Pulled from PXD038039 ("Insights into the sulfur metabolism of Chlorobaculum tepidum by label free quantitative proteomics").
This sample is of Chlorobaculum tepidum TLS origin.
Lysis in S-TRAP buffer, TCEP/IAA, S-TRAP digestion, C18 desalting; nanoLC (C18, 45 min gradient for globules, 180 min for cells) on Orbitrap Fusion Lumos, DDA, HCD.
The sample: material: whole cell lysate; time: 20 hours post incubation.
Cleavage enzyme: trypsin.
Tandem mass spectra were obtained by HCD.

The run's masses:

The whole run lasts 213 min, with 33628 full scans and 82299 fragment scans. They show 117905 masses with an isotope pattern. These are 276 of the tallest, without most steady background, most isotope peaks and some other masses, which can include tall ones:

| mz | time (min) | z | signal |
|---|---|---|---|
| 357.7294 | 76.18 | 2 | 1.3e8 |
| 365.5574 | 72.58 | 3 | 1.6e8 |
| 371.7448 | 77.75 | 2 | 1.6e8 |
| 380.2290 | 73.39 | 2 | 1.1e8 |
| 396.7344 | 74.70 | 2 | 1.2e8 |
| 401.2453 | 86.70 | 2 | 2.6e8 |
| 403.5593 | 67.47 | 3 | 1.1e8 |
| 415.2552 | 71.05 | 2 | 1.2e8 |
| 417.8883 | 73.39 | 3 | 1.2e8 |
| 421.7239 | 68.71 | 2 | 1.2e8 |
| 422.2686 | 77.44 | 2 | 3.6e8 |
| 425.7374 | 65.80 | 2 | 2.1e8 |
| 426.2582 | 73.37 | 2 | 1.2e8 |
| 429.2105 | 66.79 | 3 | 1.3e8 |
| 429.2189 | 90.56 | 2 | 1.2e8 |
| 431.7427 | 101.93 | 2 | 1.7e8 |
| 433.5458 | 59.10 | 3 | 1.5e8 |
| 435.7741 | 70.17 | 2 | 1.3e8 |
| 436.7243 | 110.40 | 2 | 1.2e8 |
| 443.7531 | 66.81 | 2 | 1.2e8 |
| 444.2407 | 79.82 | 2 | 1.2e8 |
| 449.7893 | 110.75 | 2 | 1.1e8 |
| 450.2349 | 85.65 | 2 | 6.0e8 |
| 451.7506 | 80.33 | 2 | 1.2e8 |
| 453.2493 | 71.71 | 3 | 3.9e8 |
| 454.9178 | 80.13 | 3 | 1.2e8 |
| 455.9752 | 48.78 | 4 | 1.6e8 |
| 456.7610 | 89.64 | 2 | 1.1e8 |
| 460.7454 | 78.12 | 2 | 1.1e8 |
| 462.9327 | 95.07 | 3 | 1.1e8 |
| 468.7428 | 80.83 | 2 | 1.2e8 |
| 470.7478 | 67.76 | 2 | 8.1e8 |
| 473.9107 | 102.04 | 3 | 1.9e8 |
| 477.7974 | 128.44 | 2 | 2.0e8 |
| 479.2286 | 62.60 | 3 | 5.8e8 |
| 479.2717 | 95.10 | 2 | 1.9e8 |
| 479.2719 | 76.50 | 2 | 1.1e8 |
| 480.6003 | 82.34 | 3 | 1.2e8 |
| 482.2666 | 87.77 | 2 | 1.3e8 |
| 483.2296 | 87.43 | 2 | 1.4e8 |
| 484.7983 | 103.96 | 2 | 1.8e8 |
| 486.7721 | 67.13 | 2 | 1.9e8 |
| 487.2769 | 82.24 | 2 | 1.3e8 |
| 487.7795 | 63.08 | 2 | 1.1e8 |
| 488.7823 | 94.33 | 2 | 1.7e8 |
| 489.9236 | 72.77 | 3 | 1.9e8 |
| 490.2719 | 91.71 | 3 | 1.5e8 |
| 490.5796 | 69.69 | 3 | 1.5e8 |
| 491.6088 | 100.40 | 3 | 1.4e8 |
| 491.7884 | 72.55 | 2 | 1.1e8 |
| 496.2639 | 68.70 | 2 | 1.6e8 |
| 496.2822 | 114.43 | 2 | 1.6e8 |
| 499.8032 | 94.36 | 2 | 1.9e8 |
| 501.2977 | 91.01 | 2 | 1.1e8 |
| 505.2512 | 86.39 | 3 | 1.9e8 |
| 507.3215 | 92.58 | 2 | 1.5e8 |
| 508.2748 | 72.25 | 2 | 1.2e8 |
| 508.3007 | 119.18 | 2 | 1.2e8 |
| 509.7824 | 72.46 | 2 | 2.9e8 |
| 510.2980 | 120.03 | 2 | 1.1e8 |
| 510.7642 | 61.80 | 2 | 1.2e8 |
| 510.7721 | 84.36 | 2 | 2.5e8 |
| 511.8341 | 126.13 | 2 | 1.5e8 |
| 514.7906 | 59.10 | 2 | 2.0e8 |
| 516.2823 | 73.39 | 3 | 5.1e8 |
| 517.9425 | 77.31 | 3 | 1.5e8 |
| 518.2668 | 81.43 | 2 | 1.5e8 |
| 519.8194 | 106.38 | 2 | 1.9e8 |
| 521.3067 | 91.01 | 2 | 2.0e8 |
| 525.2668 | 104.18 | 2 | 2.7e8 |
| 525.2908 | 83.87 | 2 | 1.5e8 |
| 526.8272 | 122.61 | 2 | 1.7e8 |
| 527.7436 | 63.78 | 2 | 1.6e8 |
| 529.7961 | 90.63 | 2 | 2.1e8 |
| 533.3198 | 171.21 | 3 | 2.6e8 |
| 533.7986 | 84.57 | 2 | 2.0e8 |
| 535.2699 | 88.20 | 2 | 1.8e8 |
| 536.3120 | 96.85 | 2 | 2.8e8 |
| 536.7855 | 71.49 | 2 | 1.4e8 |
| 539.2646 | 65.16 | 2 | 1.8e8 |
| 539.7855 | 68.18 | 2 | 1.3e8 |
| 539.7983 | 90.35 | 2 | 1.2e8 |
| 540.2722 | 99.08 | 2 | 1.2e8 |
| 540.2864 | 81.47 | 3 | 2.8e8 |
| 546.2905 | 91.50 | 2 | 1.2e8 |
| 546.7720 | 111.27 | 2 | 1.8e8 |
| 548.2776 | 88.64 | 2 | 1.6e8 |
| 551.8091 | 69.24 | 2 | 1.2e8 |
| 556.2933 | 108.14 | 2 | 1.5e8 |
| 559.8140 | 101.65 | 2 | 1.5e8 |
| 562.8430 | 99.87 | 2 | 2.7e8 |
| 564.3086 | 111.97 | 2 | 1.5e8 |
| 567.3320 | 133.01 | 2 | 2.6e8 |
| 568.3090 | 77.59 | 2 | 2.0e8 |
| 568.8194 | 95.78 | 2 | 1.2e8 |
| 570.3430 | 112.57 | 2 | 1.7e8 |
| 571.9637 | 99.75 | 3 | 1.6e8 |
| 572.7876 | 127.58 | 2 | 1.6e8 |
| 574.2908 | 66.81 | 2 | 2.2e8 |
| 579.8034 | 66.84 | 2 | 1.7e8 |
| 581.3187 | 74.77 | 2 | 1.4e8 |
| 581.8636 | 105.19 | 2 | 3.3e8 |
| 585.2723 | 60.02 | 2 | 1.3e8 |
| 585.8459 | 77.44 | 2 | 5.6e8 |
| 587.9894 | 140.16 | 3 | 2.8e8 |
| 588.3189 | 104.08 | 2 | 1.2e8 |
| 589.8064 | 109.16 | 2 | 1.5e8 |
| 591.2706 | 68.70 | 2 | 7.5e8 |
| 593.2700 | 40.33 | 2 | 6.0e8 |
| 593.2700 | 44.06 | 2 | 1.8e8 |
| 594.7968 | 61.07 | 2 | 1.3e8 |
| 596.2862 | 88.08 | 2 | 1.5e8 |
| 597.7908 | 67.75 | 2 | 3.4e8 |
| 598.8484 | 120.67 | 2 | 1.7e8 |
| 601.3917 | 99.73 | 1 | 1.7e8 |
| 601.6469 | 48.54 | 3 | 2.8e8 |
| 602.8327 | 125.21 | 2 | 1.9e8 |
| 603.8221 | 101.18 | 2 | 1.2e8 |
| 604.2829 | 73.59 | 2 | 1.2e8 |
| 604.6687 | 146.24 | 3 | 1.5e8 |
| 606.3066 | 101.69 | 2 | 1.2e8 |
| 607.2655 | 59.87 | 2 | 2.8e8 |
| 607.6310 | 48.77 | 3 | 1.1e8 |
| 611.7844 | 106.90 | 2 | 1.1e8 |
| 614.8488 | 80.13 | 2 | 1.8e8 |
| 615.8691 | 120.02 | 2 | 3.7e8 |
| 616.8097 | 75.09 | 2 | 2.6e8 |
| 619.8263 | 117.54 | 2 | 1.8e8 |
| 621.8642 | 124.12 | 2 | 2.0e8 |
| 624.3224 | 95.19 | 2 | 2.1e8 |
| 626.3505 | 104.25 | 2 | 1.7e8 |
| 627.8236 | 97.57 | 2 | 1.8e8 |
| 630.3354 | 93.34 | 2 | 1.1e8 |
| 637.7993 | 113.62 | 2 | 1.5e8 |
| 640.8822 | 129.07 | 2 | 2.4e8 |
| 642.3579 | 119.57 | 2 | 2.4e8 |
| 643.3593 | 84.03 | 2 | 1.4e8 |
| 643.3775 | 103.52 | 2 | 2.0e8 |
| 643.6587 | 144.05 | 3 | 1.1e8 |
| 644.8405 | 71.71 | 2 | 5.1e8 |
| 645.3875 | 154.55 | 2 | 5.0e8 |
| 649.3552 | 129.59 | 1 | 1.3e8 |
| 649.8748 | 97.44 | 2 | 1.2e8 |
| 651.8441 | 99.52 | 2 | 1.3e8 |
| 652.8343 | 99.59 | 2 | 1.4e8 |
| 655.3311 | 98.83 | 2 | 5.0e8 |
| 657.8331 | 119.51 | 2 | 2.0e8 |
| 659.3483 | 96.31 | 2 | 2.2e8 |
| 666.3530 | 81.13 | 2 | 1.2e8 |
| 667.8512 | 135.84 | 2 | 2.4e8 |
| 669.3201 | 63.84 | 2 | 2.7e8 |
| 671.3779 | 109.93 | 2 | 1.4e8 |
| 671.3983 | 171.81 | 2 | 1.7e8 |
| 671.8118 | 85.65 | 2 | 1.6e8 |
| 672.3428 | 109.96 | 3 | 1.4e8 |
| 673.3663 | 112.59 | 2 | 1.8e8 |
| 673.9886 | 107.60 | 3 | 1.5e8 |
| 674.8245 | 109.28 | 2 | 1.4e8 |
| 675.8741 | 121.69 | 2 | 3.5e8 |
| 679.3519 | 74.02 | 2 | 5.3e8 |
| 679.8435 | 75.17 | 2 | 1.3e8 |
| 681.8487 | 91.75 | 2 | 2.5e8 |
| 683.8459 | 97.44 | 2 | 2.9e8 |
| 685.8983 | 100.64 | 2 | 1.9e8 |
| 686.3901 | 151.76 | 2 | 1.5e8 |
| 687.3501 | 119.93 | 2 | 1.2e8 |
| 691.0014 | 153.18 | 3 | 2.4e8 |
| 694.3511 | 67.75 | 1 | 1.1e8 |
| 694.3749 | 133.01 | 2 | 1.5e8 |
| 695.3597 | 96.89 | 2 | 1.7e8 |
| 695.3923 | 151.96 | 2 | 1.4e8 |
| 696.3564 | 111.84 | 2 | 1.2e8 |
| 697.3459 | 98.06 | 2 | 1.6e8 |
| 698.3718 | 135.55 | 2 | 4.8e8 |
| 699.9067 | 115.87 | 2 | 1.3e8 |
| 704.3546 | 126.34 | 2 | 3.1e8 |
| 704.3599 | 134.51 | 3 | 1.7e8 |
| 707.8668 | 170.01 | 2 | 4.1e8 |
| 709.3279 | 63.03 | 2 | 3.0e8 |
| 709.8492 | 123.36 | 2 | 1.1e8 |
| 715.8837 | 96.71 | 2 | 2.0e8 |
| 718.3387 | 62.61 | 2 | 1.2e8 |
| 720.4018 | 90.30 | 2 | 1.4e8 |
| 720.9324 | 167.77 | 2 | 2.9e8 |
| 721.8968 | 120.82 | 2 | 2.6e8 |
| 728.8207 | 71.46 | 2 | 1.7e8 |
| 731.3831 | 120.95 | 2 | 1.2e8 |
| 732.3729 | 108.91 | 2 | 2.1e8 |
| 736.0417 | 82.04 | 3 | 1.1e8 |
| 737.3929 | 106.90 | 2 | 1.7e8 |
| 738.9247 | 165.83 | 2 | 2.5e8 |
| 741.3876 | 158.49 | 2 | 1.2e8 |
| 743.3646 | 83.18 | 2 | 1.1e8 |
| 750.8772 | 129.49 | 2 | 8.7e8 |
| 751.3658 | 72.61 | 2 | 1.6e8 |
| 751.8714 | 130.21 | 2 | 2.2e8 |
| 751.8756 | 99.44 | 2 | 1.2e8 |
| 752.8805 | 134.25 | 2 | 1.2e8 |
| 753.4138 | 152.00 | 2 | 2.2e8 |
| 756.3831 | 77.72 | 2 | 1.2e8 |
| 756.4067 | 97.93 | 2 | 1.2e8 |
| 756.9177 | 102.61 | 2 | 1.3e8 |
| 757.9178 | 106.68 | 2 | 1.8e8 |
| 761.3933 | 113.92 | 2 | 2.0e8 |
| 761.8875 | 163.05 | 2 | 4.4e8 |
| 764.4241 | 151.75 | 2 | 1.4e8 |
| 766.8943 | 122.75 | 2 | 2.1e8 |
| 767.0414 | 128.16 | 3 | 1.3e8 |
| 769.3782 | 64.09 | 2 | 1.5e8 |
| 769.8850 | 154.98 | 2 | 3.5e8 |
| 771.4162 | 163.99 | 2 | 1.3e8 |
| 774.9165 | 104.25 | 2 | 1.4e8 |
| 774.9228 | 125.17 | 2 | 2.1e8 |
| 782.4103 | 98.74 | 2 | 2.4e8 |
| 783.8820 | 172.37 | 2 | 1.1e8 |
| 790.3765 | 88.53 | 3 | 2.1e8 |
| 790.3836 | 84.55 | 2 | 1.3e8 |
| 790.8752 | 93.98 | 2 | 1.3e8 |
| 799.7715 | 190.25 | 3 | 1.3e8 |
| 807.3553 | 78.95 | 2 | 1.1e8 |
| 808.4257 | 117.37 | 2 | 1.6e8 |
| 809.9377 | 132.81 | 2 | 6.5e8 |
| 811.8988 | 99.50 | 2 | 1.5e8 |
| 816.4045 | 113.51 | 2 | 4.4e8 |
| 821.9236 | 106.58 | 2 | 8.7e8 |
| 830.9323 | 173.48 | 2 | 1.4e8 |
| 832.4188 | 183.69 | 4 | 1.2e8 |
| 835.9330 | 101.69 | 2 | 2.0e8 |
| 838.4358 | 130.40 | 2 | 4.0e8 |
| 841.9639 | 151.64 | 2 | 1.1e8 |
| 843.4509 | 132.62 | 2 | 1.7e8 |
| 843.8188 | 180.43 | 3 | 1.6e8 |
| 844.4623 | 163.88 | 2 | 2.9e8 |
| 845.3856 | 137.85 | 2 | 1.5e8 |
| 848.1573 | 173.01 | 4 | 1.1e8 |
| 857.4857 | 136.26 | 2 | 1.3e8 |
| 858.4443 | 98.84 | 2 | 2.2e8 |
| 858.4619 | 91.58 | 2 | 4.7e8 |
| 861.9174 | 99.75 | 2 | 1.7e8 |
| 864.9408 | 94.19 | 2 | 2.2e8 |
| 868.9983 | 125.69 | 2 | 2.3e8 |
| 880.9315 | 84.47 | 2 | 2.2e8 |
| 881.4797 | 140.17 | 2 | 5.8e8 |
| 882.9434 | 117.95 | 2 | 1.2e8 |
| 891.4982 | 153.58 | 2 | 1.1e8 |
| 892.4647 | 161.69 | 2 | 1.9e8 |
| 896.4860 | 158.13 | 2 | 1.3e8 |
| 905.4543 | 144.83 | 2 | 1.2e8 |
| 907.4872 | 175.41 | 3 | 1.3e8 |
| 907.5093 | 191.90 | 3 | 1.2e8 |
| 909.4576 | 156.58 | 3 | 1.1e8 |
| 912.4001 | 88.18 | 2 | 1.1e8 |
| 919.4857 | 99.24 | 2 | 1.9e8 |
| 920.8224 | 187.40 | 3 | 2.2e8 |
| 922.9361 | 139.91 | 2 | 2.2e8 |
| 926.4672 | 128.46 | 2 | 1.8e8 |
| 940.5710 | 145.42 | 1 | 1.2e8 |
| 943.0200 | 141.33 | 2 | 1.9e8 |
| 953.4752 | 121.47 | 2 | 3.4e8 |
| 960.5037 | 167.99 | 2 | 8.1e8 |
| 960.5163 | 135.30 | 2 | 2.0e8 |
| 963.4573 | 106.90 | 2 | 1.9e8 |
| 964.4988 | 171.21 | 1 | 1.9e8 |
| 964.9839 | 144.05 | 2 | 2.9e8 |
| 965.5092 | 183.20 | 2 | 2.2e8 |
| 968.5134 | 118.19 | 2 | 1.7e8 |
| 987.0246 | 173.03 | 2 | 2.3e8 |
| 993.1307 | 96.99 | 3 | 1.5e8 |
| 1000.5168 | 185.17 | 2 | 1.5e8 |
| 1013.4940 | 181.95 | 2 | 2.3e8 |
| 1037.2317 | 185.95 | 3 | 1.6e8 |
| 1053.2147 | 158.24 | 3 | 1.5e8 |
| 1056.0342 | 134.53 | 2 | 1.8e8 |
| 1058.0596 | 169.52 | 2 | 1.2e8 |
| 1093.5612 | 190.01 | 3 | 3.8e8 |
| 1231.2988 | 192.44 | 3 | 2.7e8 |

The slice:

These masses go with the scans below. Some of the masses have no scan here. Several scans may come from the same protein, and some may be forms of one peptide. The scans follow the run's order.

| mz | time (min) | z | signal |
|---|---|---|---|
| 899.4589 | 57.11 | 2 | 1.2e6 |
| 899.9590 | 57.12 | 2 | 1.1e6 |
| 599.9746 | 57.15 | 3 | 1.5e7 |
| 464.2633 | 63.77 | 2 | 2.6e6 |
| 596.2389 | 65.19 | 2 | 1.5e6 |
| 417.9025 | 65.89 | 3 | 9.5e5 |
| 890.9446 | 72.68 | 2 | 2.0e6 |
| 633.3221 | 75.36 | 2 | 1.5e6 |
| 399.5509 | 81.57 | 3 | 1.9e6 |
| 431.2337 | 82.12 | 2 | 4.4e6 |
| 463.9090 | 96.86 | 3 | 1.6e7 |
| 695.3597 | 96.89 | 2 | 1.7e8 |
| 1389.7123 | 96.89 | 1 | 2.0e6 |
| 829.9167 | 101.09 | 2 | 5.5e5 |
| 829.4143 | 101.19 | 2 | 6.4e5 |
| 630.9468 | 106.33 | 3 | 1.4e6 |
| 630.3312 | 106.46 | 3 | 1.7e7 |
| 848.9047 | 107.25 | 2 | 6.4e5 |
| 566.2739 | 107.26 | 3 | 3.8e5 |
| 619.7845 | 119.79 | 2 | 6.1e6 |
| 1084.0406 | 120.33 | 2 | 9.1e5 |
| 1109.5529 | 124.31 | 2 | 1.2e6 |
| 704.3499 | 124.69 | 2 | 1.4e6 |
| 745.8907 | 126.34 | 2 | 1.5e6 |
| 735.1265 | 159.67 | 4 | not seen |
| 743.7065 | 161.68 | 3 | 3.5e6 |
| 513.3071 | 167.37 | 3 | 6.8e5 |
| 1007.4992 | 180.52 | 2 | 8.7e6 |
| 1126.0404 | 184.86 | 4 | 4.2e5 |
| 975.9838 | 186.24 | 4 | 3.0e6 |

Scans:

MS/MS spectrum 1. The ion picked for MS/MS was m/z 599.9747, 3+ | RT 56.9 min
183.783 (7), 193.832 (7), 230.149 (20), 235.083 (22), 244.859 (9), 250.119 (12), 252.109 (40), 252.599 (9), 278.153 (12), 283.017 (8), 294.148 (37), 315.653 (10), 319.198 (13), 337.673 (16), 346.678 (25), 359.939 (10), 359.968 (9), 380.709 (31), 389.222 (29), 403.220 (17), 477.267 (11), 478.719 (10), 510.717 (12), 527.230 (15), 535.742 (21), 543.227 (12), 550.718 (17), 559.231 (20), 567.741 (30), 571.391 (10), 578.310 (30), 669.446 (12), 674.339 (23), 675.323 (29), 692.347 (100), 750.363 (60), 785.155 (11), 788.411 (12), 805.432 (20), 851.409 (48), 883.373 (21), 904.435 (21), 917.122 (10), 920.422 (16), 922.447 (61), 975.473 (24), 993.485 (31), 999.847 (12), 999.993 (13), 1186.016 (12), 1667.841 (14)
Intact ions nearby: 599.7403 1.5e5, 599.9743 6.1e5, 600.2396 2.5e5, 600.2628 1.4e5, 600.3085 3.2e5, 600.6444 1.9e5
Possible sequences:
  QIHAQNIAATGDTSATAK - 90%
Fragment annotation: 319.20 [y3] | 337.67 [b6-18^2+] | 346.68 [b6^2+] | 403.22 [b7^2+] | 477.27 [y5] | 578.31 [b5] | 674.34 [b6-18] | 675.32 [b6-17] | 692.35 [b6] | 750.36 [y8] | 788.41 [b7-17] | 805.43 [b7] | 851.41 [y9] | 904.44 [y10-18] | 922.45 [y10] | 975.47 [y11-18] | 993.49 [y11]

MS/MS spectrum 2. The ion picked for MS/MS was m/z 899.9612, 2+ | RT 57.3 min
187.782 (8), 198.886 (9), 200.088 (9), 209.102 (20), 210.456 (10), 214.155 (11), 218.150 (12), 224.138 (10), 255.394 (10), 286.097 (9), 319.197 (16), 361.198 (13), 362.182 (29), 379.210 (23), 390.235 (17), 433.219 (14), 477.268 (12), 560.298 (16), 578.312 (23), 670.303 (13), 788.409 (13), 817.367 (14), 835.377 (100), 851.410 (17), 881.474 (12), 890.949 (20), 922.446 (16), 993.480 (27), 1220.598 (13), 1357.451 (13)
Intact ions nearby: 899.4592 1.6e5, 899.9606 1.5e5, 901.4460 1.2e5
Possible sequences:
  QIHAQNIAATGDTSATAK picked at isotope +1 - 99%
Fragment annotation: 209.10 [int. HA] | 214.16 [a2] | 218.15 [y2] | 224.14 [b2-18] | 319.20 [y3] | 361.20 [b3-18] | 362.18 [b3-17] | 379.21 [b3] | 390.24 [y4] | 433.22 [b4-17] | 477.27 [y5] | 560.30 [b5-18] | 578.31 [b5] | 788.41 [b7-17] | 851.41 [y9] | 890.95 [precursor-17^2+] | 922.45 [y10] | 993.48 [y11] | 1220.60 [b12]

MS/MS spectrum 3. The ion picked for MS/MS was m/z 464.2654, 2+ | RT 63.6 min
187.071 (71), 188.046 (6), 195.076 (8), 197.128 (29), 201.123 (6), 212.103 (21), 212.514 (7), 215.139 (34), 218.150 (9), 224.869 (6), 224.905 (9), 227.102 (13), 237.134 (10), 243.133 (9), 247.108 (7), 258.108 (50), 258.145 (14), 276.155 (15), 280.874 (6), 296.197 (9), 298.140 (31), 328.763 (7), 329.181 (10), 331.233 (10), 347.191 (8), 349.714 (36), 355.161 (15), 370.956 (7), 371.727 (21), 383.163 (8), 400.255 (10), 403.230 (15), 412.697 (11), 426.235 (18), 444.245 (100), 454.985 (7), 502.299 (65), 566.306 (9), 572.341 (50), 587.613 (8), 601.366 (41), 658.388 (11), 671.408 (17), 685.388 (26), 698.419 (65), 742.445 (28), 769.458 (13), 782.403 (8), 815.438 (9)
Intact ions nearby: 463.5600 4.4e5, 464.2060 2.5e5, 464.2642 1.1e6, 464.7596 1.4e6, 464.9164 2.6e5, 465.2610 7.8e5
Possible sequences:
  GTAPVVIDR - 99%
Fragment annotation: 212.10 [b3-18] | 296.20 [int. PVV] | 349.71 [y6^2+] | 403.23 [y3] | 426.24 [b5] | 502.30 [y4] | 601.37 [y5] | 698.42 [y6] | 769.46 [y7]

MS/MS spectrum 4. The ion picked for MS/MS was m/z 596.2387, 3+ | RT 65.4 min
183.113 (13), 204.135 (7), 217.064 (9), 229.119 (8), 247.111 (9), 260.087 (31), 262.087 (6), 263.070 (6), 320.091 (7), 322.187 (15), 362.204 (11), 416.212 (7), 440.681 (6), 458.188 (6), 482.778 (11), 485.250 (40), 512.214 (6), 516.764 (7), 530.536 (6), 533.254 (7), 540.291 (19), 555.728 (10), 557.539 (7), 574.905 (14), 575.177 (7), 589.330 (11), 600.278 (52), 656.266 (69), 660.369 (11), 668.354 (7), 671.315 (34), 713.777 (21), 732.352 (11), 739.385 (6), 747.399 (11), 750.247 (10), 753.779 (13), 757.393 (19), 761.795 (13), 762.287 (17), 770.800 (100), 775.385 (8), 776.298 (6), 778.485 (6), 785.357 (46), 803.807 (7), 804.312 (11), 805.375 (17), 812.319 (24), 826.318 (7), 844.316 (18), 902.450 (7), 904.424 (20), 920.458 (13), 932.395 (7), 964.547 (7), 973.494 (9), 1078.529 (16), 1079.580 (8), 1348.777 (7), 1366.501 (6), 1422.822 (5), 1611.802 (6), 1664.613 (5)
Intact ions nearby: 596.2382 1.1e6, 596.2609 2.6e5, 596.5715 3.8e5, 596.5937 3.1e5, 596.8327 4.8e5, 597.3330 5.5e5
Possible sequences: no reliable match
Part of the spectrum fits: SGDM(+15.99)NADYFR [z=2] - 260.09 [b3] | 322.19 [y2] | 485.25 [y3] | 600.28 [y4] | 671.32 [y5] | 785.36 [y6] | 932.40 [y7]

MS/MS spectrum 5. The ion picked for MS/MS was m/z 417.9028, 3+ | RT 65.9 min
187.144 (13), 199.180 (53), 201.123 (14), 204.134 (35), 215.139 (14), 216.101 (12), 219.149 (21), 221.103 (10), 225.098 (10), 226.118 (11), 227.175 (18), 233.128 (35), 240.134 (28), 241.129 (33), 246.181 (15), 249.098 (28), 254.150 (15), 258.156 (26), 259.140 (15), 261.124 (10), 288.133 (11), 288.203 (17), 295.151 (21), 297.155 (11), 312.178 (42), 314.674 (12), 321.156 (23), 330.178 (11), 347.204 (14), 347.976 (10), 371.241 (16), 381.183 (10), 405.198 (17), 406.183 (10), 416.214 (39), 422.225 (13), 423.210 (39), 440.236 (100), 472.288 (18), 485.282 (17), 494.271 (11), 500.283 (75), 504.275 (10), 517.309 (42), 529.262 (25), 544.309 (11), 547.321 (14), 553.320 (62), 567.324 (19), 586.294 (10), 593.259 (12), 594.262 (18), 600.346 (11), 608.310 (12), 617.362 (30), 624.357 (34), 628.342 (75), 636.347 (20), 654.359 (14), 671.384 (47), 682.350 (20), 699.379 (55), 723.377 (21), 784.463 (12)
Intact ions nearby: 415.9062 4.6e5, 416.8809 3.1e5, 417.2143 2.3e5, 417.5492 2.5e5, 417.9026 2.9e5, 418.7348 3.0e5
Possible sequences:
  TRLEQALQHR - 99%
Fragment annotation: 241.13 [b2-17] | 258.16 [b2] | 295.15 [y2-17] | 312.18 [y2] | 314.67 [b5^2+] | 371.24 [b3] | 422.23 [y3-18] | 423.21 [y3-17] | 440.24 [y3] | 472.29 [a4] | 500.28 [b4] | 553.32 [y4] | 600.35 [a5] | 624.36 [y5] | 628.34 [b5] | 671.38 [a6] | 682.35 [b6-17] | 699.38 [b6]
Likely also present: LSAAFTAR [z=2] - 201.12 [b2] | 347.20 [y3] | 494.27 [y4] | 636.35 [y6] | 723.38 [y7]

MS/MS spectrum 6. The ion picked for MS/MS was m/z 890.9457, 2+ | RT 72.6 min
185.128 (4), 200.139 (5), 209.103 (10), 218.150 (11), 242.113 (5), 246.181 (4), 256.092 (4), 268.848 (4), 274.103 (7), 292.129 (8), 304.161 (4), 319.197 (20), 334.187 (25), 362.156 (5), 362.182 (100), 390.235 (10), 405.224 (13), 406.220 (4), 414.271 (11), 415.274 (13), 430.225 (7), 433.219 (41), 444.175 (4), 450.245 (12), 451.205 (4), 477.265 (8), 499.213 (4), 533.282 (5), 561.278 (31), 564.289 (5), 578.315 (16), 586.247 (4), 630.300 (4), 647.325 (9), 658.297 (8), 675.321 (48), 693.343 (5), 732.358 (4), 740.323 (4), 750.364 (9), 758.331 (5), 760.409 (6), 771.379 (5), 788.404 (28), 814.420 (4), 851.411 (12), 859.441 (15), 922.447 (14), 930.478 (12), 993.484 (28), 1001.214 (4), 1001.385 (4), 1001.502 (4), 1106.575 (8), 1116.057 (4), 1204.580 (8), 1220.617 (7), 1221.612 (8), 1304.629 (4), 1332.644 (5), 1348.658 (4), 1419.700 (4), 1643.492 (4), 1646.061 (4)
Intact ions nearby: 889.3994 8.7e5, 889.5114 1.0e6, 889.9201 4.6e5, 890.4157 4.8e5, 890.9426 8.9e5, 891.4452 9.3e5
Relative to scan 1, the neutral mass is about 17.03 Da lighter. Recurring here: scan 1's y3, y5, y8, y9, y10 and y11. Shifted by that mass: that scan's b5 to 561.28, b6 to 675.32, b7 to 788.40.
Possible sequences:
  (-17.03)-QIHAQNIAATGDTSATAK - 99%
Fragment annotation: 185.13 [int. IA] | 200.14 [y2-18] | 209.10 [int. HA] | 218.15 [y2] | 256.09 [int. TGD-18] | 274.10 [int. TGD] | 319.20 [y3] | 334.19 [a3] | 362.18 [b3] | 390.24 [y4] | 405.22 [a4] | 433.22 [b4] | 450.25 [int. IHAQ] | 451.21 [int. HAQN] | 477.27 [y5] | 533.28 [a5] | 561.28 [b5] | 578.32 [y6] | 647.33 [a6] | 658.30 [b6-17] | 675.32 [b6] | 693.34 [y7] | 732.36 [y8-18] | 750.36 [y8] | 760.41 [a7] | 771.38 [b7-17] | 788.40 [b7] | 851.41 [y9] | 859.44 [b8] | 922.45 [y10] | 930.48 [b9] | 993.48 [y11] | 1106.58 [y12] | 1220.62 [y13] | 1221.61 [y13 M+1] | 1304.63 [b13] | 1348.66 [y14] | 1419.70 [y15]

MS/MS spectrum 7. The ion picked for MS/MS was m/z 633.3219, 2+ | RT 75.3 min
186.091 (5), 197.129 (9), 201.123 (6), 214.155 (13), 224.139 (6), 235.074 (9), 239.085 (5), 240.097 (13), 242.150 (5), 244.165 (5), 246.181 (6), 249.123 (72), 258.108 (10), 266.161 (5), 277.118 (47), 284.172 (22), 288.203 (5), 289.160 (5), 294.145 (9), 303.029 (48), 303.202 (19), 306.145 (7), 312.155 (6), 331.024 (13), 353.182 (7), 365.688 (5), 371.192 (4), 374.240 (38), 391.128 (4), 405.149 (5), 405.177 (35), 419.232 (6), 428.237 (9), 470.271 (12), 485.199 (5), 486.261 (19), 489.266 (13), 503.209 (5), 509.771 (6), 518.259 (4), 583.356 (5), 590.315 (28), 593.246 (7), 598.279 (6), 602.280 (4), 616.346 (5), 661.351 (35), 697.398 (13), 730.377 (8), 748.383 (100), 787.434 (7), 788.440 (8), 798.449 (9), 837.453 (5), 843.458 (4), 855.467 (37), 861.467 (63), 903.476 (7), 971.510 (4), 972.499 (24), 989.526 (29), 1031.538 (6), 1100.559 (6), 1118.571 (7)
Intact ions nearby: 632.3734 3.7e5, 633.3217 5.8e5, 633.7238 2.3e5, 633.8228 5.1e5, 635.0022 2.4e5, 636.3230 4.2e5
Possible sequences:
  FEQLSATDAGVK - 99%
Fragment annotation: 201.12 [int. LS] | 214.16 [int. QL-28] | 240.10 [int. EQ-18] | 242.15 [int. QL] | 246.18 [y2] | 249.12 [a2] | 258.11 [int. EQ] | 277.12 [b2] | 303.20 [y3] | 353.18 [int. EQL-18] | 365.69 [y8-18^2+] | 371.19 [int. EQL] | 374.24 [y4] | 405.18 [b3] | 486.26 [y10-18^2+] | 489.27 [y5] | 518.26 [b4] | 590.32 [y6] | 661.35 [y7] | 730.38 [y8-18] | 748.38 [y8] | 843.46 [y9-18] | 861.47 [y9] | 971.51 [y10-18] | 972.50 [y10-17] | 989.53 [y10] | 1100.56 [y11-18] | 1118.57 [y11]

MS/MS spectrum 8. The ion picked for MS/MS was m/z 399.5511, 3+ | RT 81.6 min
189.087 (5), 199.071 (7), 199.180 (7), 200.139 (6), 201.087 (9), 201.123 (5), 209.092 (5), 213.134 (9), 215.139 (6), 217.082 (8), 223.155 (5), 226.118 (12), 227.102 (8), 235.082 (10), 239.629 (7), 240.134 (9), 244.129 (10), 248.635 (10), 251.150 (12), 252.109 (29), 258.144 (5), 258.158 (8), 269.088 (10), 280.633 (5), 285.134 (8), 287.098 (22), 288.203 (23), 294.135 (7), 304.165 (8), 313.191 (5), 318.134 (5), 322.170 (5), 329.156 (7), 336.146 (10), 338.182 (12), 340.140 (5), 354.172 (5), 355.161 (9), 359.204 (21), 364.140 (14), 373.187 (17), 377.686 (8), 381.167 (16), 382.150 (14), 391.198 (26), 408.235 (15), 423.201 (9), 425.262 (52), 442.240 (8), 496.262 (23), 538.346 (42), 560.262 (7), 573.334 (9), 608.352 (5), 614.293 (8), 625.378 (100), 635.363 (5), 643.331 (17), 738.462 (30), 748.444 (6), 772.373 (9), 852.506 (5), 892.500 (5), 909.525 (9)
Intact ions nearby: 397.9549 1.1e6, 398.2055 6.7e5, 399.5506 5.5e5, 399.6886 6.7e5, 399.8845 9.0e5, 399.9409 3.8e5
Possible sequences:
  ATDGNLSIHLR - 99%
Fragment annotation: 213.13 [y3^2+] | 287.10 [int. DGN] | 288.20 [y2] | 313.19 [y5^2+] | 338.18 [int. SIH] | 408.24 [y3-17] | 425.26 [y3] | 538.35 [y4] | 608.35 [y5-17] | 625.38 [y5] | 738.46 [y6] | 852.51 [y7] | 892.50 [y8-17] | 909.53 [y8]

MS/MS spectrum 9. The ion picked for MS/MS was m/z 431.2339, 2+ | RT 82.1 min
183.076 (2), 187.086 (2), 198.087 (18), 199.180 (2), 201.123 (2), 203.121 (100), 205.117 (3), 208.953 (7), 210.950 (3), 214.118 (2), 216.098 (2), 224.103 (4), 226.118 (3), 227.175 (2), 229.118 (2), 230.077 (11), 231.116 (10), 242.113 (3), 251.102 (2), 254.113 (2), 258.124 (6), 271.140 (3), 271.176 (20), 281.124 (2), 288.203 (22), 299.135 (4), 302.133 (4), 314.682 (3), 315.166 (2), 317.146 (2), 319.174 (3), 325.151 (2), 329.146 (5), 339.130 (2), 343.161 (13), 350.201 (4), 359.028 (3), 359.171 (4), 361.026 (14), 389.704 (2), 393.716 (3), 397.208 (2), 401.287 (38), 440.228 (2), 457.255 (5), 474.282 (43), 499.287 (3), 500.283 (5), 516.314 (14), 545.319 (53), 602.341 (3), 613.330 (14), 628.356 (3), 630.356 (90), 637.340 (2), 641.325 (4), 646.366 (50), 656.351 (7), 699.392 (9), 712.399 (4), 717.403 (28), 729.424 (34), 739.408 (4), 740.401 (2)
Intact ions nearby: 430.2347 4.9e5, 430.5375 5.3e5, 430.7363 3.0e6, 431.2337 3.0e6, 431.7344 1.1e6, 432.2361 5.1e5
Possible sequences:
  GSATAWLR - 99%
Fragment annotation: 198.09 [b3-18] | 216.10 [b3] | 271.18 [y2-17] | 288.20 [y2] | 299.14 [b4-18] | 314.68 [y5-18^2+] | 317.15 [b4] | 350.20 [y6-18^2+] | 359.17 [int. TAW] | 393.72 [y7-18^2+] | 457.26 [y3-17] | 474.28 [y3] | 545.32 [y4] | 628.36 [y5-18] | 646.37 [y5] | 699.39 [y6-18] | 717.40 [y6]
Likely also present: MVNDILR [z=2] - 231.12 [b2] | 401.29 [y3] | 516.31 [y4] | 630.36 [y5] | 729.42 [y6]

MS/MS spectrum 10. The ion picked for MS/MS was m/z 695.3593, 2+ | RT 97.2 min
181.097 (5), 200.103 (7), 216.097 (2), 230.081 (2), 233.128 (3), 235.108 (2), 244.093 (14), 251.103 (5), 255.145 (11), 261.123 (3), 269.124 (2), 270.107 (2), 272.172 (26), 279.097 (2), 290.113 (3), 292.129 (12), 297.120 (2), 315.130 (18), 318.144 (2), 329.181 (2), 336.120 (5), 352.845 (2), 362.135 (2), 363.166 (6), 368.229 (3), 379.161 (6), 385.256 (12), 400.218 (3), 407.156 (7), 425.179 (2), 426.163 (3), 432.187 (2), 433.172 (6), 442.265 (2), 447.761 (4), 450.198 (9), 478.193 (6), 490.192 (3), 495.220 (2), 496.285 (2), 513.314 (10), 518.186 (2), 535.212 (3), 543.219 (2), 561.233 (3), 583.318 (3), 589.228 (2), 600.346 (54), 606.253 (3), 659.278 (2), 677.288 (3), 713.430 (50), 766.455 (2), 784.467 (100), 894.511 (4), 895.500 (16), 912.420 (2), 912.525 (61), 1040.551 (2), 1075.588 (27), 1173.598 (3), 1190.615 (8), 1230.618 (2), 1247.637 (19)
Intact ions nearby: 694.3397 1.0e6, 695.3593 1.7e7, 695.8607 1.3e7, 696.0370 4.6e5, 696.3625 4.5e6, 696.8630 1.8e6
Possible sequences:
  AAGDYQALSQLPR - 99%
Fragment annotation: 200.10 [b3] | 216.10 [int. SQ] | 244.09 [int. AGD] | 251.10 [int. DY-28] | 255.15 [y2-17] | 272.17 [y2] | 279.10 [int. DY] | 292.13 [int. YQ] | 297.12 [b4-18] | 315.13 [b4] | 329.18 [int. LSQ] | 336.12 [int. GDY] | 363.17 [int. YQA] | 368.23 [y3-17] | 385.26 [y3] | 400.22 [int. QALS] | 407.16 [int. DYQ] | 442.27 [int. LSQL] | 447.76 [y8-18^2+] | 450.20 [a5] | 478.19 [b5] | 496.29 [y4-17] | 513.31 [y4] | 583.32 [y5-17] | 589.23 [b6-17] | 600.35 [y5] | 606.25 [b6] | 659.28 [b7-18] | 677.29 [b7] | 713.43 [y6] | 766.46 [y7-18] | 784.47 [y7] | 894.51 [y8-18] | 895.50 [y8-17] | 912.53 [y8] | 1075.59 [y9] | 1173.60 [y10-17] | 1190.62 [y10] | 1230.62 [y11-17] | 1247.64 [y11]

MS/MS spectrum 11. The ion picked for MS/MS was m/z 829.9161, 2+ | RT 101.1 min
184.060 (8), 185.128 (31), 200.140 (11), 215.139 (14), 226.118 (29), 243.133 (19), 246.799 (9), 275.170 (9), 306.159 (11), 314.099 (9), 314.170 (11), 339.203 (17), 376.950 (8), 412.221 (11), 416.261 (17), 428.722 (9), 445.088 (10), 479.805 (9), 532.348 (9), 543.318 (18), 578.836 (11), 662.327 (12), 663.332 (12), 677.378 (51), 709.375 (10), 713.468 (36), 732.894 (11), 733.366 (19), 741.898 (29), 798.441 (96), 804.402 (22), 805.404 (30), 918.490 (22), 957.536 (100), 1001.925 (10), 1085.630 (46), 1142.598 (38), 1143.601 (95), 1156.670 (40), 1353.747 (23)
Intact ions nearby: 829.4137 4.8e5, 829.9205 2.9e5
Possible sequences:
  AIESDPQLAAAGVEMR picked at isotope +1 - 90%
Fragment annotation: 185.13 [b2] | 306.16 [y2] | 314.17 [b3] | 662.33 [y6] | 663.33 [y6 M+1] | 733.37 [y7] | 804.40 [y8] | 805.40 [y8 M+1] | 1142.60 [y11] | 1143.60 [y11 M+1]

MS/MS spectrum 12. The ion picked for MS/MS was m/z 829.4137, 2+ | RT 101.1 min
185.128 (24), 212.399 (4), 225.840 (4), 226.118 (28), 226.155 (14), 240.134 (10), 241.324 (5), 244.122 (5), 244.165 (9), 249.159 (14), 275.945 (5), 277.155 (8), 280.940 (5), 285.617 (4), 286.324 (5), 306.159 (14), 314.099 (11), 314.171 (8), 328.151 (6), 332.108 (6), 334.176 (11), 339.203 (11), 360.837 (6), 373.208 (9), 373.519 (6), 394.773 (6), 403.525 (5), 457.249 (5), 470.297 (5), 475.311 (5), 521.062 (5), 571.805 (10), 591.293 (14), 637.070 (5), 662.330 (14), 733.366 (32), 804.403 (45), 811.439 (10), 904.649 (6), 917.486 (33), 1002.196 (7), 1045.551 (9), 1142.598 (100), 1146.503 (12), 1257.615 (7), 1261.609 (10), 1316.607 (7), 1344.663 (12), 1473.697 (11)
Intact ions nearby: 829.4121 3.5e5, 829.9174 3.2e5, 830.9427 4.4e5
Possible sequences:
  AIESDPQLAAAGVEMR - 99%
Fragment annotation: 185.13 [b2] | 226.12 [int. PQ] | 306.16 [y2] | 314.10 [int. ESD-18] | 314.17 [b3] | 332.11 [int. ESD] | 339.20 [int. PQL] | 571.81 [y11^2+] | 591.29 [y5] | 662.33 [y6] | 733.37 [y7] | 804.40 [y8] | 917.49 [y9] | 1045.55 [y10] | 1142.60 [y11] | 1257.62 [y12] | 1344.66 [y13] | 1473.70 [y14]

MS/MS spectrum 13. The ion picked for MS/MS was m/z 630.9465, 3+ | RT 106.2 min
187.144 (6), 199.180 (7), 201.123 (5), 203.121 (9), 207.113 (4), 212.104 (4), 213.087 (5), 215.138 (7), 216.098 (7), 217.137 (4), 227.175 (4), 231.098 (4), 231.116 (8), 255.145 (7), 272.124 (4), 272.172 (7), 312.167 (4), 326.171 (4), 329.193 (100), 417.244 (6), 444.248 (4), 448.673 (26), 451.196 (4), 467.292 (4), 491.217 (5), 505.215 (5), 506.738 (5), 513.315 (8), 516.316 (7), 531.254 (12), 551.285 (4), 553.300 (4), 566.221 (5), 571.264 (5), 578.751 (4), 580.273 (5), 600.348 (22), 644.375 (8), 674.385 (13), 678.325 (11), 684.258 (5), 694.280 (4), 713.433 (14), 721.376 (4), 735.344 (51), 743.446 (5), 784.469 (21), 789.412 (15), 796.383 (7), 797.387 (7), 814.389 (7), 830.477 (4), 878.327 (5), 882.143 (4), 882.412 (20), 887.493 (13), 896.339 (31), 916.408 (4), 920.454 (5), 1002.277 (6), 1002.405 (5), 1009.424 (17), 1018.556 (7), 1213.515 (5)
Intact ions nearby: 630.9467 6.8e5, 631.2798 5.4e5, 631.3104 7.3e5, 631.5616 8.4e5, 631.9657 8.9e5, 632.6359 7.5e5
Possible sequences:
  PDEHSQSDLFGFSDPGR - 99%
Fragment annotation: 213.09 [b2] | 216.10 [int. SQ] | 312.17 [y3-17] | 329.19 [y3] | 448.67 [b8^2+] | 505.22 [b9^2+] | 531.25 [y5] | 566.22 [b5] | 578.75 [b10^2+] | 678.33 [y6] | 694.28 [b6] | 735.34 [y7] | 878.33 [b8-18] | 882.41 [y8] | 896.34 [b8] | 1009.42 [b9] | 1213.52 [b11]
Likely also present: EELKAAGDYQALSQLPR [z=3] - 272.17 [y2] | 513.32 [y4] | 600.35 [y5] | 713.43 [y6] | 784.47 [y7]

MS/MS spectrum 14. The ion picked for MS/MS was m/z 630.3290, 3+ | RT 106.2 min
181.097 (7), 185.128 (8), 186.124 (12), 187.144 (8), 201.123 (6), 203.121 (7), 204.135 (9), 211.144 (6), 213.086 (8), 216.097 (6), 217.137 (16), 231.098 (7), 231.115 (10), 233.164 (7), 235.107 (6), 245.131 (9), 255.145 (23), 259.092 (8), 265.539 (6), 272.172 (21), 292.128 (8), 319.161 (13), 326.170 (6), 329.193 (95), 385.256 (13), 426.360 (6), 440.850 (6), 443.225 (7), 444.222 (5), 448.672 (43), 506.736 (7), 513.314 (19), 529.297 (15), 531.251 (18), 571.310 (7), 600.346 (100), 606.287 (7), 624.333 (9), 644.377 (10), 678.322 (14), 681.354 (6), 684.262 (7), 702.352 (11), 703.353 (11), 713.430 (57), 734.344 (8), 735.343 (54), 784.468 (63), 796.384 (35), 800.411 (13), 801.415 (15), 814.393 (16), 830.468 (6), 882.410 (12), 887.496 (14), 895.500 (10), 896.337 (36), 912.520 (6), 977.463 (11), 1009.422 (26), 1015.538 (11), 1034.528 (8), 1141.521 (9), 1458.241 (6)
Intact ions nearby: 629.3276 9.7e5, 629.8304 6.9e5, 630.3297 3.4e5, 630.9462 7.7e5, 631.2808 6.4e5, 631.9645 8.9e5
Compared with scan 10, this peptide measures about 499.26 Da heavier. Recurring here: that scan's y2, y3, y4, y5, y6, y7 and y8. Moved by the same mass: that scan's b4 to 814.39 (b8 here), b5 to 977.46 (b9 here).
Possible sequences:
  EELKAAGDYQALSQLPR - 99%
Fragment annotation: 185.13 [int. AL] | 201.12 [int. LS] | 211.14 [int. LP] | 216.10 [int. SQ] | 231.10 [a2] | 255.15 [y2-17] | 259.09 [b2] | 272.17 [y2] | 292.13 [int. YQ] | 385.26 [y3] | 513.31 [y4] | 529.30 [y9-18^2+] | 571.31 [b5] | 600.35 [y5] | 681.35 [b7-18] | 713.43 [y6] | 784.47 [y7] | 796.38 [b8-18] | 800.41 [b15-18^2+] | 814.39 [b8] | 895.50 [y8-17] | 912.52 [y8] | 977.46 [b9]
Likely also present: PDEHSQSDLFGFSDPGR [z=3] - 213.09 [b2] | 329.19 [y3] | 444.22 [y4] | 531.25 [y5] | 678.32 [y6] | 735.34 [y7] | 882.41 [y8] | 896.34 [b8] | 1009.42 [b9]

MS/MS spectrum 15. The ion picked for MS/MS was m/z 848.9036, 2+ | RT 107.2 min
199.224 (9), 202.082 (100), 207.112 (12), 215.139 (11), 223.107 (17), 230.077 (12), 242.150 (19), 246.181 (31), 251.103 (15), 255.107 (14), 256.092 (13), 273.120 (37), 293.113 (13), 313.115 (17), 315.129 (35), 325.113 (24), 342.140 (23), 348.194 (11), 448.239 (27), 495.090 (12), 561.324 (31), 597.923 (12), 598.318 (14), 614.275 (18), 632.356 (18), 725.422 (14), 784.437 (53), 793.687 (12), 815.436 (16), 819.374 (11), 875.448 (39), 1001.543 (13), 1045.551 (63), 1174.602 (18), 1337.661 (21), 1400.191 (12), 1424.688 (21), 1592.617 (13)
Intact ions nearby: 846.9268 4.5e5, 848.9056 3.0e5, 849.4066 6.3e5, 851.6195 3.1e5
Possible sequences:
  SNASYEGINEALSDVK - 99%
Fragment annotation: 202.08 [b2] | 223.11 [int. SY-28] | 246.18 [y2] | 251.10 [int. SY] | 255.11 [b3-18] | 256.09 [b3-17] | 273.12 [b3] | 293.11 [int. YE] | 315.13 [int. NEA] | 342.14 [b4-18] | 448.24 [y4] | 561.32 [y5] | 632.36 [y6] | 875.45 [y8] | 1045.55 [y10] | 1174.60 [y11] | 1337.66 [y12] | 1424.69 [y13]

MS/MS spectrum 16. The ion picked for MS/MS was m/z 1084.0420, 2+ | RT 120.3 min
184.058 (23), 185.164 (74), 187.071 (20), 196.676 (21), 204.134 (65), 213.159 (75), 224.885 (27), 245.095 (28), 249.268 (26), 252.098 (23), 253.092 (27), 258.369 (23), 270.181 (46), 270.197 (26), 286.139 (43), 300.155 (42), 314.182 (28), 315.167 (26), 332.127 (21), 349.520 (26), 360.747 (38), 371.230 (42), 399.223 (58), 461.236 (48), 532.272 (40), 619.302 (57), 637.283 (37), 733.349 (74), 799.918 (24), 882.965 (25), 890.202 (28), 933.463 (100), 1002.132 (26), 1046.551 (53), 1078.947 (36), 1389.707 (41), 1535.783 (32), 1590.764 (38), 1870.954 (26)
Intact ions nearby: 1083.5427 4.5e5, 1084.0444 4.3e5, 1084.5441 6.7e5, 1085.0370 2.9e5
Possible sequences: no confident match
Part of the spectrum fits: LVGEIGSGPM(+15.99)YLSINSAEQGK [z=2] - 204.13 [y2] | 213.16 [b2] | 270.18 [b3] | 399.22 [b4] | 461.24 [y4] | 532.27 [y5] | 619.30 [y6] | 733.35 [y7] | 933.46 [y9] | 1046.55 [y10]

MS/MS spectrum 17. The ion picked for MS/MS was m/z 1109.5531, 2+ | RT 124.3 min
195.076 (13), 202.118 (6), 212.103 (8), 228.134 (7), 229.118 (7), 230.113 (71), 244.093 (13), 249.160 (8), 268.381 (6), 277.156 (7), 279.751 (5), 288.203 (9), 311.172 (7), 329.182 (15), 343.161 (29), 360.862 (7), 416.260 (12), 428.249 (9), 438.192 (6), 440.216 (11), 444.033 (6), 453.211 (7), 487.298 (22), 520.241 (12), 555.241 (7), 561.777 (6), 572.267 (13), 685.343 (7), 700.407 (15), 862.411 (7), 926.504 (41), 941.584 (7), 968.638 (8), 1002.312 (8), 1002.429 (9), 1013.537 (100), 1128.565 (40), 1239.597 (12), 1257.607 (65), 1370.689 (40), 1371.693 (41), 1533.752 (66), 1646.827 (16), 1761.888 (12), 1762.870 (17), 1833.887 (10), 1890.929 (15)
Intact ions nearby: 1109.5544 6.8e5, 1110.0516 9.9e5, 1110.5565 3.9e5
Possible sequences:
  TQVGADIYIEDSPENVAQLR - 99%
Fragment annotation: 202.12 [a2] | 212.10 [b2-18] | 228.13 [int. QV] | 229.12 [int. DI] | 230.11 [b2] | 244.09 [int. EN] | 249.16 [int. IY-28] | 277.16 [int. IY] | 288.20 [y2] | 311.17 [b3-18] | 329.18 [b3] | 343.16 [int. ENV] | 416.26 [y3] | 440.22 [b5-17] | 487.30 [y4] | 555.24 [b6-17] | 572.27 [b6] | 700.41 [y6] | 926.50 [y8] | 1013.54 [y9] | 1128.57 [y10] | 1239.60 [y11-18] | 1257.61 [y11] | 1370.69 [y12] | 1371.69 [y12 M+1] | 1533.75 [y13] | 1646.83 [y14]

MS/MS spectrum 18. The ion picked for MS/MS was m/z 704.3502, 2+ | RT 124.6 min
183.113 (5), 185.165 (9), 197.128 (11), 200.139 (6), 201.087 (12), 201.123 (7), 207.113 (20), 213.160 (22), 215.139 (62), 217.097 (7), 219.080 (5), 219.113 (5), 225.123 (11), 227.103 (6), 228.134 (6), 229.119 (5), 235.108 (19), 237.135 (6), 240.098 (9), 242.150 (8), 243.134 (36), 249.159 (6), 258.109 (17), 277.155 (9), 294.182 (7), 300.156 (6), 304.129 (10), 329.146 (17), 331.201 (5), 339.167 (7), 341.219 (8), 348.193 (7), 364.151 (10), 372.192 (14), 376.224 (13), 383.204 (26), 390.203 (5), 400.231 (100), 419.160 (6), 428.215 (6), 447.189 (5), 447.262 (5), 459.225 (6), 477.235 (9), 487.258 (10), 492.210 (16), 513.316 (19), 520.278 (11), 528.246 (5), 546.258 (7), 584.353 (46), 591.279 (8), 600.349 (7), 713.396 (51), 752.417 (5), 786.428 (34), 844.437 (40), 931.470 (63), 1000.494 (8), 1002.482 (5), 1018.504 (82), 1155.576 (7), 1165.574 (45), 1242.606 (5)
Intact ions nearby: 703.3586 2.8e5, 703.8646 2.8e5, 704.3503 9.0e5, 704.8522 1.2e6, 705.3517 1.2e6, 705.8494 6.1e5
Possible sequences:
  ELFSSMEAIPGAR - 99%
Fragment annotation: 201.09 [int. EA] | 207.11 [int. FS-28] | 215.14 [a2] | 217.10 [int. FS-18] | 219.08 [int. SM] | 225.12 [b2-18] | 235.11 [int. FS] | 243.13 [b2] | 348.19 [y7-18^2+] | 372.19 [b3-18] | 383.20 [y4-17] | 390.20 [b3] | 400.23 [y4] | 419.16 [int. SMEA] | 459.23 [b4-18] | 477.24 [b4] | 513.32 [y5] | 546.26 [b5-18] | 584.35 [y6] | 713.40 [y7] | 844.44 [y8] | 931.47 [y9] | 1000.49 [y10-18] | 1018.50 [y10] | 1165.57 [y11]

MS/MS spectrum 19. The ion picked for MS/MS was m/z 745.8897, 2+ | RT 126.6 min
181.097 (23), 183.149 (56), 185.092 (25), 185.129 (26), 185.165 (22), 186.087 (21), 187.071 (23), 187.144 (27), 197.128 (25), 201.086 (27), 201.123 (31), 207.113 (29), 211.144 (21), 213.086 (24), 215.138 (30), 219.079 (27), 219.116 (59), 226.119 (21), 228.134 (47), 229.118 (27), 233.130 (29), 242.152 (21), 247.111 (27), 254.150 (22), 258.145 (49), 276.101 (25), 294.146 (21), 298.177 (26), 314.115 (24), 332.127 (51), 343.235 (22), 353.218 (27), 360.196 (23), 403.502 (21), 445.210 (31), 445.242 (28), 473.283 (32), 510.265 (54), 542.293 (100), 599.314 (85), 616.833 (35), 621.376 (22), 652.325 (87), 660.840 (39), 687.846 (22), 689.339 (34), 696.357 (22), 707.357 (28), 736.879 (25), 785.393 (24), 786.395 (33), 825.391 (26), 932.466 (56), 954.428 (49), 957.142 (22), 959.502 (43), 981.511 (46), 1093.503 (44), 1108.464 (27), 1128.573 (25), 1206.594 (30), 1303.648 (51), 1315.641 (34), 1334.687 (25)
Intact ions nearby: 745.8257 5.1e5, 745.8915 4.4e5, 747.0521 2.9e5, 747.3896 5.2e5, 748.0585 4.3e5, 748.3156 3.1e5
Possible sequences:
  IPSM(+15.99)IFWGPPGSGK picked at isotope +1 - 90%
Fragment annotation: 183.15 [a2] | 211.14 [b2] | 298.18 [b3] | 314.12 [int. PSM(+15.99)-18] | 332.13 [int. PSM(+15.99)] | 445.21 [b4] | 445.24 [y5] | 542.29 [y6] | 599.31 [y7] | 785.39 [y8] | 786.40 [y8 M+1] | 932.47 [y9]

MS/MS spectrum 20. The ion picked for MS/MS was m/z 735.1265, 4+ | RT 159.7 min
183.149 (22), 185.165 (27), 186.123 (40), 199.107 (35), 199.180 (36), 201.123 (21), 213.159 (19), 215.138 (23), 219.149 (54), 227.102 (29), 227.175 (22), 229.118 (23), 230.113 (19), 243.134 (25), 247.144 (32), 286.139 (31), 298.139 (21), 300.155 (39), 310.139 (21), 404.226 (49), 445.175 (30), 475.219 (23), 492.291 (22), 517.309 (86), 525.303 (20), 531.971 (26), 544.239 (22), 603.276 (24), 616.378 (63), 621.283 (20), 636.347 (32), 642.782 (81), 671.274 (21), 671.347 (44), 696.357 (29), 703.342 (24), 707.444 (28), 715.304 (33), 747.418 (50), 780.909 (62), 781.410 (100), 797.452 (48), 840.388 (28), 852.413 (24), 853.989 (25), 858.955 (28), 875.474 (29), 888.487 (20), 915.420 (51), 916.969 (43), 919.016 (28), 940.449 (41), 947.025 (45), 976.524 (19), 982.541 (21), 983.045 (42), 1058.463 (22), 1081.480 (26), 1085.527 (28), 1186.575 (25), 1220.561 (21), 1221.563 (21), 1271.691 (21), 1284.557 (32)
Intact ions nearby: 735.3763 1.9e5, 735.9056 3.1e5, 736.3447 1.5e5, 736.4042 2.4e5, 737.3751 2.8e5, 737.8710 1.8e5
Possible sequences: no confident match

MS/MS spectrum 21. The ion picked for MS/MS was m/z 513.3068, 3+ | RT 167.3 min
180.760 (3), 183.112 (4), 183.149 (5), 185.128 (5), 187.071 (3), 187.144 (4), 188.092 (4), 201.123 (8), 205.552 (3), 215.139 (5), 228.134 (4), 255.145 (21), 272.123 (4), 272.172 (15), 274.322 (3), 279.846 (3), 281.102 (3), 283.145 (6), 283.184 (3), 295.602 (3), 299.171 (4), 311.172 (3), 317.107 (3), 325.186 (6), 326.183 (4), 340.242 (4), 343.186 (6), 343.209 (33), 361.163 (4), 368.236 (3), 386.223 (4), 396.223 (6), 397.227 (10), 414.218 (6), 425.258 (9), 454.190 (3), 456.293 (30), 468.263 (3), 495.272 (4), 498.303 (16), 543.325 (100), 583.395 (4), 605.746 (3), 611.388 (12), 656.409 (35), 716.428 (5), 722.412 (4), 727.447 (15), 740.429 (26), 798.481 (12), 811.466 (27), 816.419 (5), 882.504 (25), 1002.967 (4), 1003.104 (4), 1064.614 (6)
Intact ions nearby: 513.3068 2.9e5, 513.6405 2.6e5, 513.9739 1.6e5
Possible sequences:
  KALNALEAALSLAPR - 99%
Fragment annotation: 183.11 [b2-17] | 185.13 [int. AL] | 201.12 [int. LS] | 228.13 [int. LN] | 255.15 [y2-17] | 272.12 [int. EAA] | 272.17 [y2] | 299.17 [int. ALN] | 326.18 [y3-17] | 343.21 [y3] | 456.29 [y4] | 498.30 [b5] | 543.33 [y5] | 583.40 [a6] | 611.39 [b6] | 656.41 [y6] | 722.41 [b7-18] | 727.45 [y7] | 740.43 [b7] | 798.48 [y8] | 811.47 [b8] | 882.50 [b9] | 1064.61 [b11-18]

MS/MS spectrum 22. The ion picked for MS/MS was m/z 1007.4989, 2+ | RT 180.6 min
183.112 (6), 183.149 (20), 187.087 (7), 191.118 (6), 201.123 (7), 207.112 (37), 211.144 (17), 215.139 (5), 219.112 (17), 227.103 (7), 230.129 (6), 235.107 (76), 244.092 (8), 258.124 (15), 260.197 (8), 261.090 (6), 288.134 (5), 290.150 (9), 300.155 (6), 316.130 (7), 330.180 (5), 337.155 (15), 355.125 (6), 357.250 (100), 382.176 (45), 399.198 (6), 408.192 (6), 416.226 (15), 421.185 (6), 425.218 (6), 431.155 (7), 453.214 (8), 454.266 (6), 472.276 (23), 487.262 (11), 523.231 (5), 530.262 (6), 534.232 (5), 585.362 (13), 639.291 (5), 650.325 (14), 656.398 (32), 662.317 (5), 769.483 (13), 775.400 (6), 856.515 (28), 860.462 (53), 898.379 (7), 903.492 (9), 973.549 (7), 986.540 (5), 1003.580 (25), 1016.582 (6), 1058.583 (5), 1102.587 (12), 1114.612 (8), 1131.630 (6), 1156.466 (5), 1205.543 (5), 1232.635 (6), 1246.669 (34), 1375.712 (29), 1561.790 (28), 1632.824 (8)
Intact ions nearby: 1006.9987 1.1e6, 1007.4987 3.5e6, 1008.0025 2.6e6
Possible sequences:
  YAFAWEDQFSLALDPLK - 99%
Fragment annotation: 183.11 [int. SL-18] | 183.15 [int. PL-28] | 191.12 [int. AF-28] | 201.12 [int. SL] | 207.11 [a2] | 211.14 [int. PL] | 219.11 [int. AF] | 230.13 [int. AW-28] | 235.11 [b2] | 244.09 [int. DQ] | 258.12 [int. AW] | 260.20 [y2] | 288.13 [int. WE-28] | 290.15 [int. AFA] | 300.16 [int. ALD] | 316.13 [int. WE] | 357.25 [y3] | 382.18 [b3] | 425.22 [a4] | 431.16 [int. WED] | 453.21 [b4] | 454.27 [y4-18] | 472.28 [y4] | 534.23 [int. FAWE] | 585.36 [y5] | 639.29 [b5] | 656.40 [y6] | 769.48 [y7] | 856.52 [y8] | 1003.58 [y9] | 1114.61 [y10-17] | 1131.63 [y10] | 1246.67 [y11] | 1375.71 [y12] | 1561.79 [y13] | 1632.82 [y14]

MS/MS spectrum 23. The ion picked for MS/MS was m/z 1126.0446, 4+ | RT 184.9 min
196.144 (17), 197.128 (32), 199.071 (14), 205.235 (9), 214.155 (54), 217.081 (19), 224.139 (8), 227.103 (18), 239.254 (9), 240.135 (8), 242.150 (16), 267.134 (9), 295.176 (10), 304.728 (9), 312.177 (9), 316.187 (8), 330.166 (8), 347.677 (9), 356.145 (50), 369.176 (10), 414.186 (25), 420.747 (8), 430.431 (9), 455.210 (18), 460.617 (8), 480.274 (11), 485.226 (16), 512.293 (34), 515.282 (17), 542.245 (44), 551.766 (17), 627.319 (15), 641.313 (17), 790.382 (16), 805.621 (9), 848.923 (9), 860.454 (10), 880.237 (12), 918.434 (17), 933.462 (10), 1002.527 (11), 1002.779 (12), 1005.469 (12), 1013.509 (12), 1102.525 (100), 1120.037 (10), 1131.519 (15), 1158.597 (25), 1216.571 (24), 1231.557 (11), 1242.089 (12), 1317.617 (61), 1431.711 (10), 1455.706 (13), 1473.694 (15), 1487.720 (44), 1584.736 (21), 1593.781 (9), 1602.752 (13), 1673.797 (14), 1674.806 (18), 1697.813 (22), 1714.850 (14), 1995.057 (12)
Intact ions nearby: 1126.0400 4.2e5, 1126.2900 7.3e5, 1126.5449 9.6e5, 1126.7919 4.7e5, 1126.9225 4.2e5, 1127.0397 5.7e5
Possible sequences:
  QIASEWFERPIDELPEEVSWGLSEWGITNPSQYDSLHR - 90%
Fragment annotation: 199.07 [int. SE-18] | 214.16 [a2] | 217.08 [int. SE] | 224.14 [b2-18] | 227.10 [int. PE] | 242.15 [b2] | 295.18 [b3-18] | 312.18 [y2] | 330.17 [int. LSE] | 356.15 [int. PEE] | 455.21 [int. PIDE] | 512.29 [y4] | 542.25 [int. PEEVS] | 551.77 [y9^2+] | 627.32 [y5] | 790.38 [y6] | 848.92 [b14-18^2+] | 918.43 [y7] | 1005.47 [y8] | 1102.53 [y9] | 1120.04 [b19-17^2+] | 1216.57 [y10] | 1317.62 [y11] | 1487.72 [y13] | 1584.74 [b13-17] | 1673.80 [y14] | 1674.81 [y14 M+1] | 1697.81 [b14-17] | 1714.85 [b14]

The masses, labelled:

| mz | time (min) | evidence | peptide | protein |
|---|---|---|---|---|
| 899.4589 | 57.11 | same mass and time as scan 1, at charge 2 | QIHAQNIAATGDTSATAK | thiC |
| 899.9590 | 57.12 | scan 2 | QIHAQNIAATGDTSATAK picked at isotope +1 | thiC |
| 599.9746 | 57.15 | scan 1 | QIHAQNIAATGDTSATAK | thiC |
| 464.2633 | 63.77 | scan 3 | GTAPVVIDR | Replication-associated recombination protein A (Q8KED2) |
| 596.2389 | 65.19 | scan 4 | not assigned | - |
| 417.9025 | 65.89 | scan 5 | TRLEQALQHR | Replication-associated recombination protein A (Q8KED2) |
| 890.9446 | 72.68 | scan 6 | (-17.03)-QIHAQNIAATGDTSATAK | thiC |
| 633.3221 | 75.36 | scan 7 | FEQLSATDAGVK | Replication-associated recombination protein A (Q8KED2) |
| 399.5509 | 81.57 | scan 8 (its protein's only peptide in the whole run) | ATDGNLSIHLR | Winged helix DNA-binding domain-containing protein (Q8KD72) (rests on one peptide) |
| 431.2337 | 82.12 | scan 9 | GSATAWLR | thiC |
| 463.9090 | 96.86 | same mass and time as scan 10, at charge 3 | AAGDYQALSQLPR | rpsN |
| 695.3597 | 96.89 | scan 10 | AAGDYQALSQLPR | rpsN |
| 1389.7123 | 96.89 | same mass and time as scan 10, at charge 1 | AAGDYQALSQLPR | rpsN |
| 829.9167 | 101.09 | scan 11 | AIESDPQLAAAGVEMR picked at isotope +1 | Replication-associated recombination protein A (Q8KED2) |
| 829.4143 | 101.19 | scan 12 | AIESDPQLAAAGVEMR | Replication-associated recombination protein A (Q8KED2) |
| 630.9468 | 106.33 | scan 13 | PDEHSQSDLFGFSDPGR | Replication-associated recombination protein A (Q8KED2) |
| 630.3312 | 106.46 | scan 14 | EELKAAGDYQALSQLPR | rpsN |
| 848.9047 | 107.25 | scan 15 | SNASYEGINEALSDVK | Replication-associated recombination protein A (Q8KED2) |
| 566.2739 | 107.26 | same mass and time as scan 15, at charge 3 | SNASYEGINEALSDVK | Replication-associated recombination protein A (Q8KED2) |
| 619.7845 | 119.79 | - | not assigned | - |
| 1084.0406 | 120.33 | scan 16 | not assigned | - |
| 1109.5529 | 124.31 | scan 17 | TQVGADIYIEDSPENVAQLR | CT1214 |
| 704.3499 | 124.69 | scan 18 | ELFSSMEAIPGAR | CT1214 |
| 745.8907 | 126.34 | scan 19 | IPSM(+15.99)IFWGPPGSGK picked at isotope +1 | Replication-associated recombination protein A (Q8KED2) |
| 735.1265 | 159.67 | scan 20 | not assigned | - |
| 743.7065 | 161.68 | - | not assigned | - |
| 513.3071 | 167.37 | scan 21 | KALNALEAALSLAPR | Replication-associated recombination protein A (Q8KED2) |
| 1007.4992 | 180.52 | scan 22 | YAFAWEDQFSLALDPLK | thiC |
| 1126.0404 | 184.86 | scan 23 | QIASEWFERPIDELPEEVSWGLSEWGITNPSQYDSLHR | CT1214 |
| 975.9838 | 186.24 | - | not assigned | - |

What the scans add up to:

- Scans 1, 2, 6, 9 and 22: 3 peptides of Phosphomethylpyrimidine synthase (thiC, Q8KCH9). These scans cover residues 481-488, 497-513 and 516-533 of its 556 residues.
- Scans 3, 5, 7, 11, 12, 13, 15, 19 and 21: 8 peptides of Replication-associated recombination protein A (CT0757, Q8KED2). These scans cover residues 2-18, 63-76, 91-102, 191-206, 221-254 and 356-371 of its 451 residues.
- Scans 10 and 14: 2 peptides of Small ribosomal subunit protein uS14 (rpsN, Q8KAI5). These scans cover residues 25-41 of its 89 residues.
- Scans 17, 18 and 23: 3 peptides of Putative 5'(3')-deoxyribonucleotidase (CT1214, Q8KD41). These scans cover residues 36-73, 80-92 and 146-165 of its 202 residues.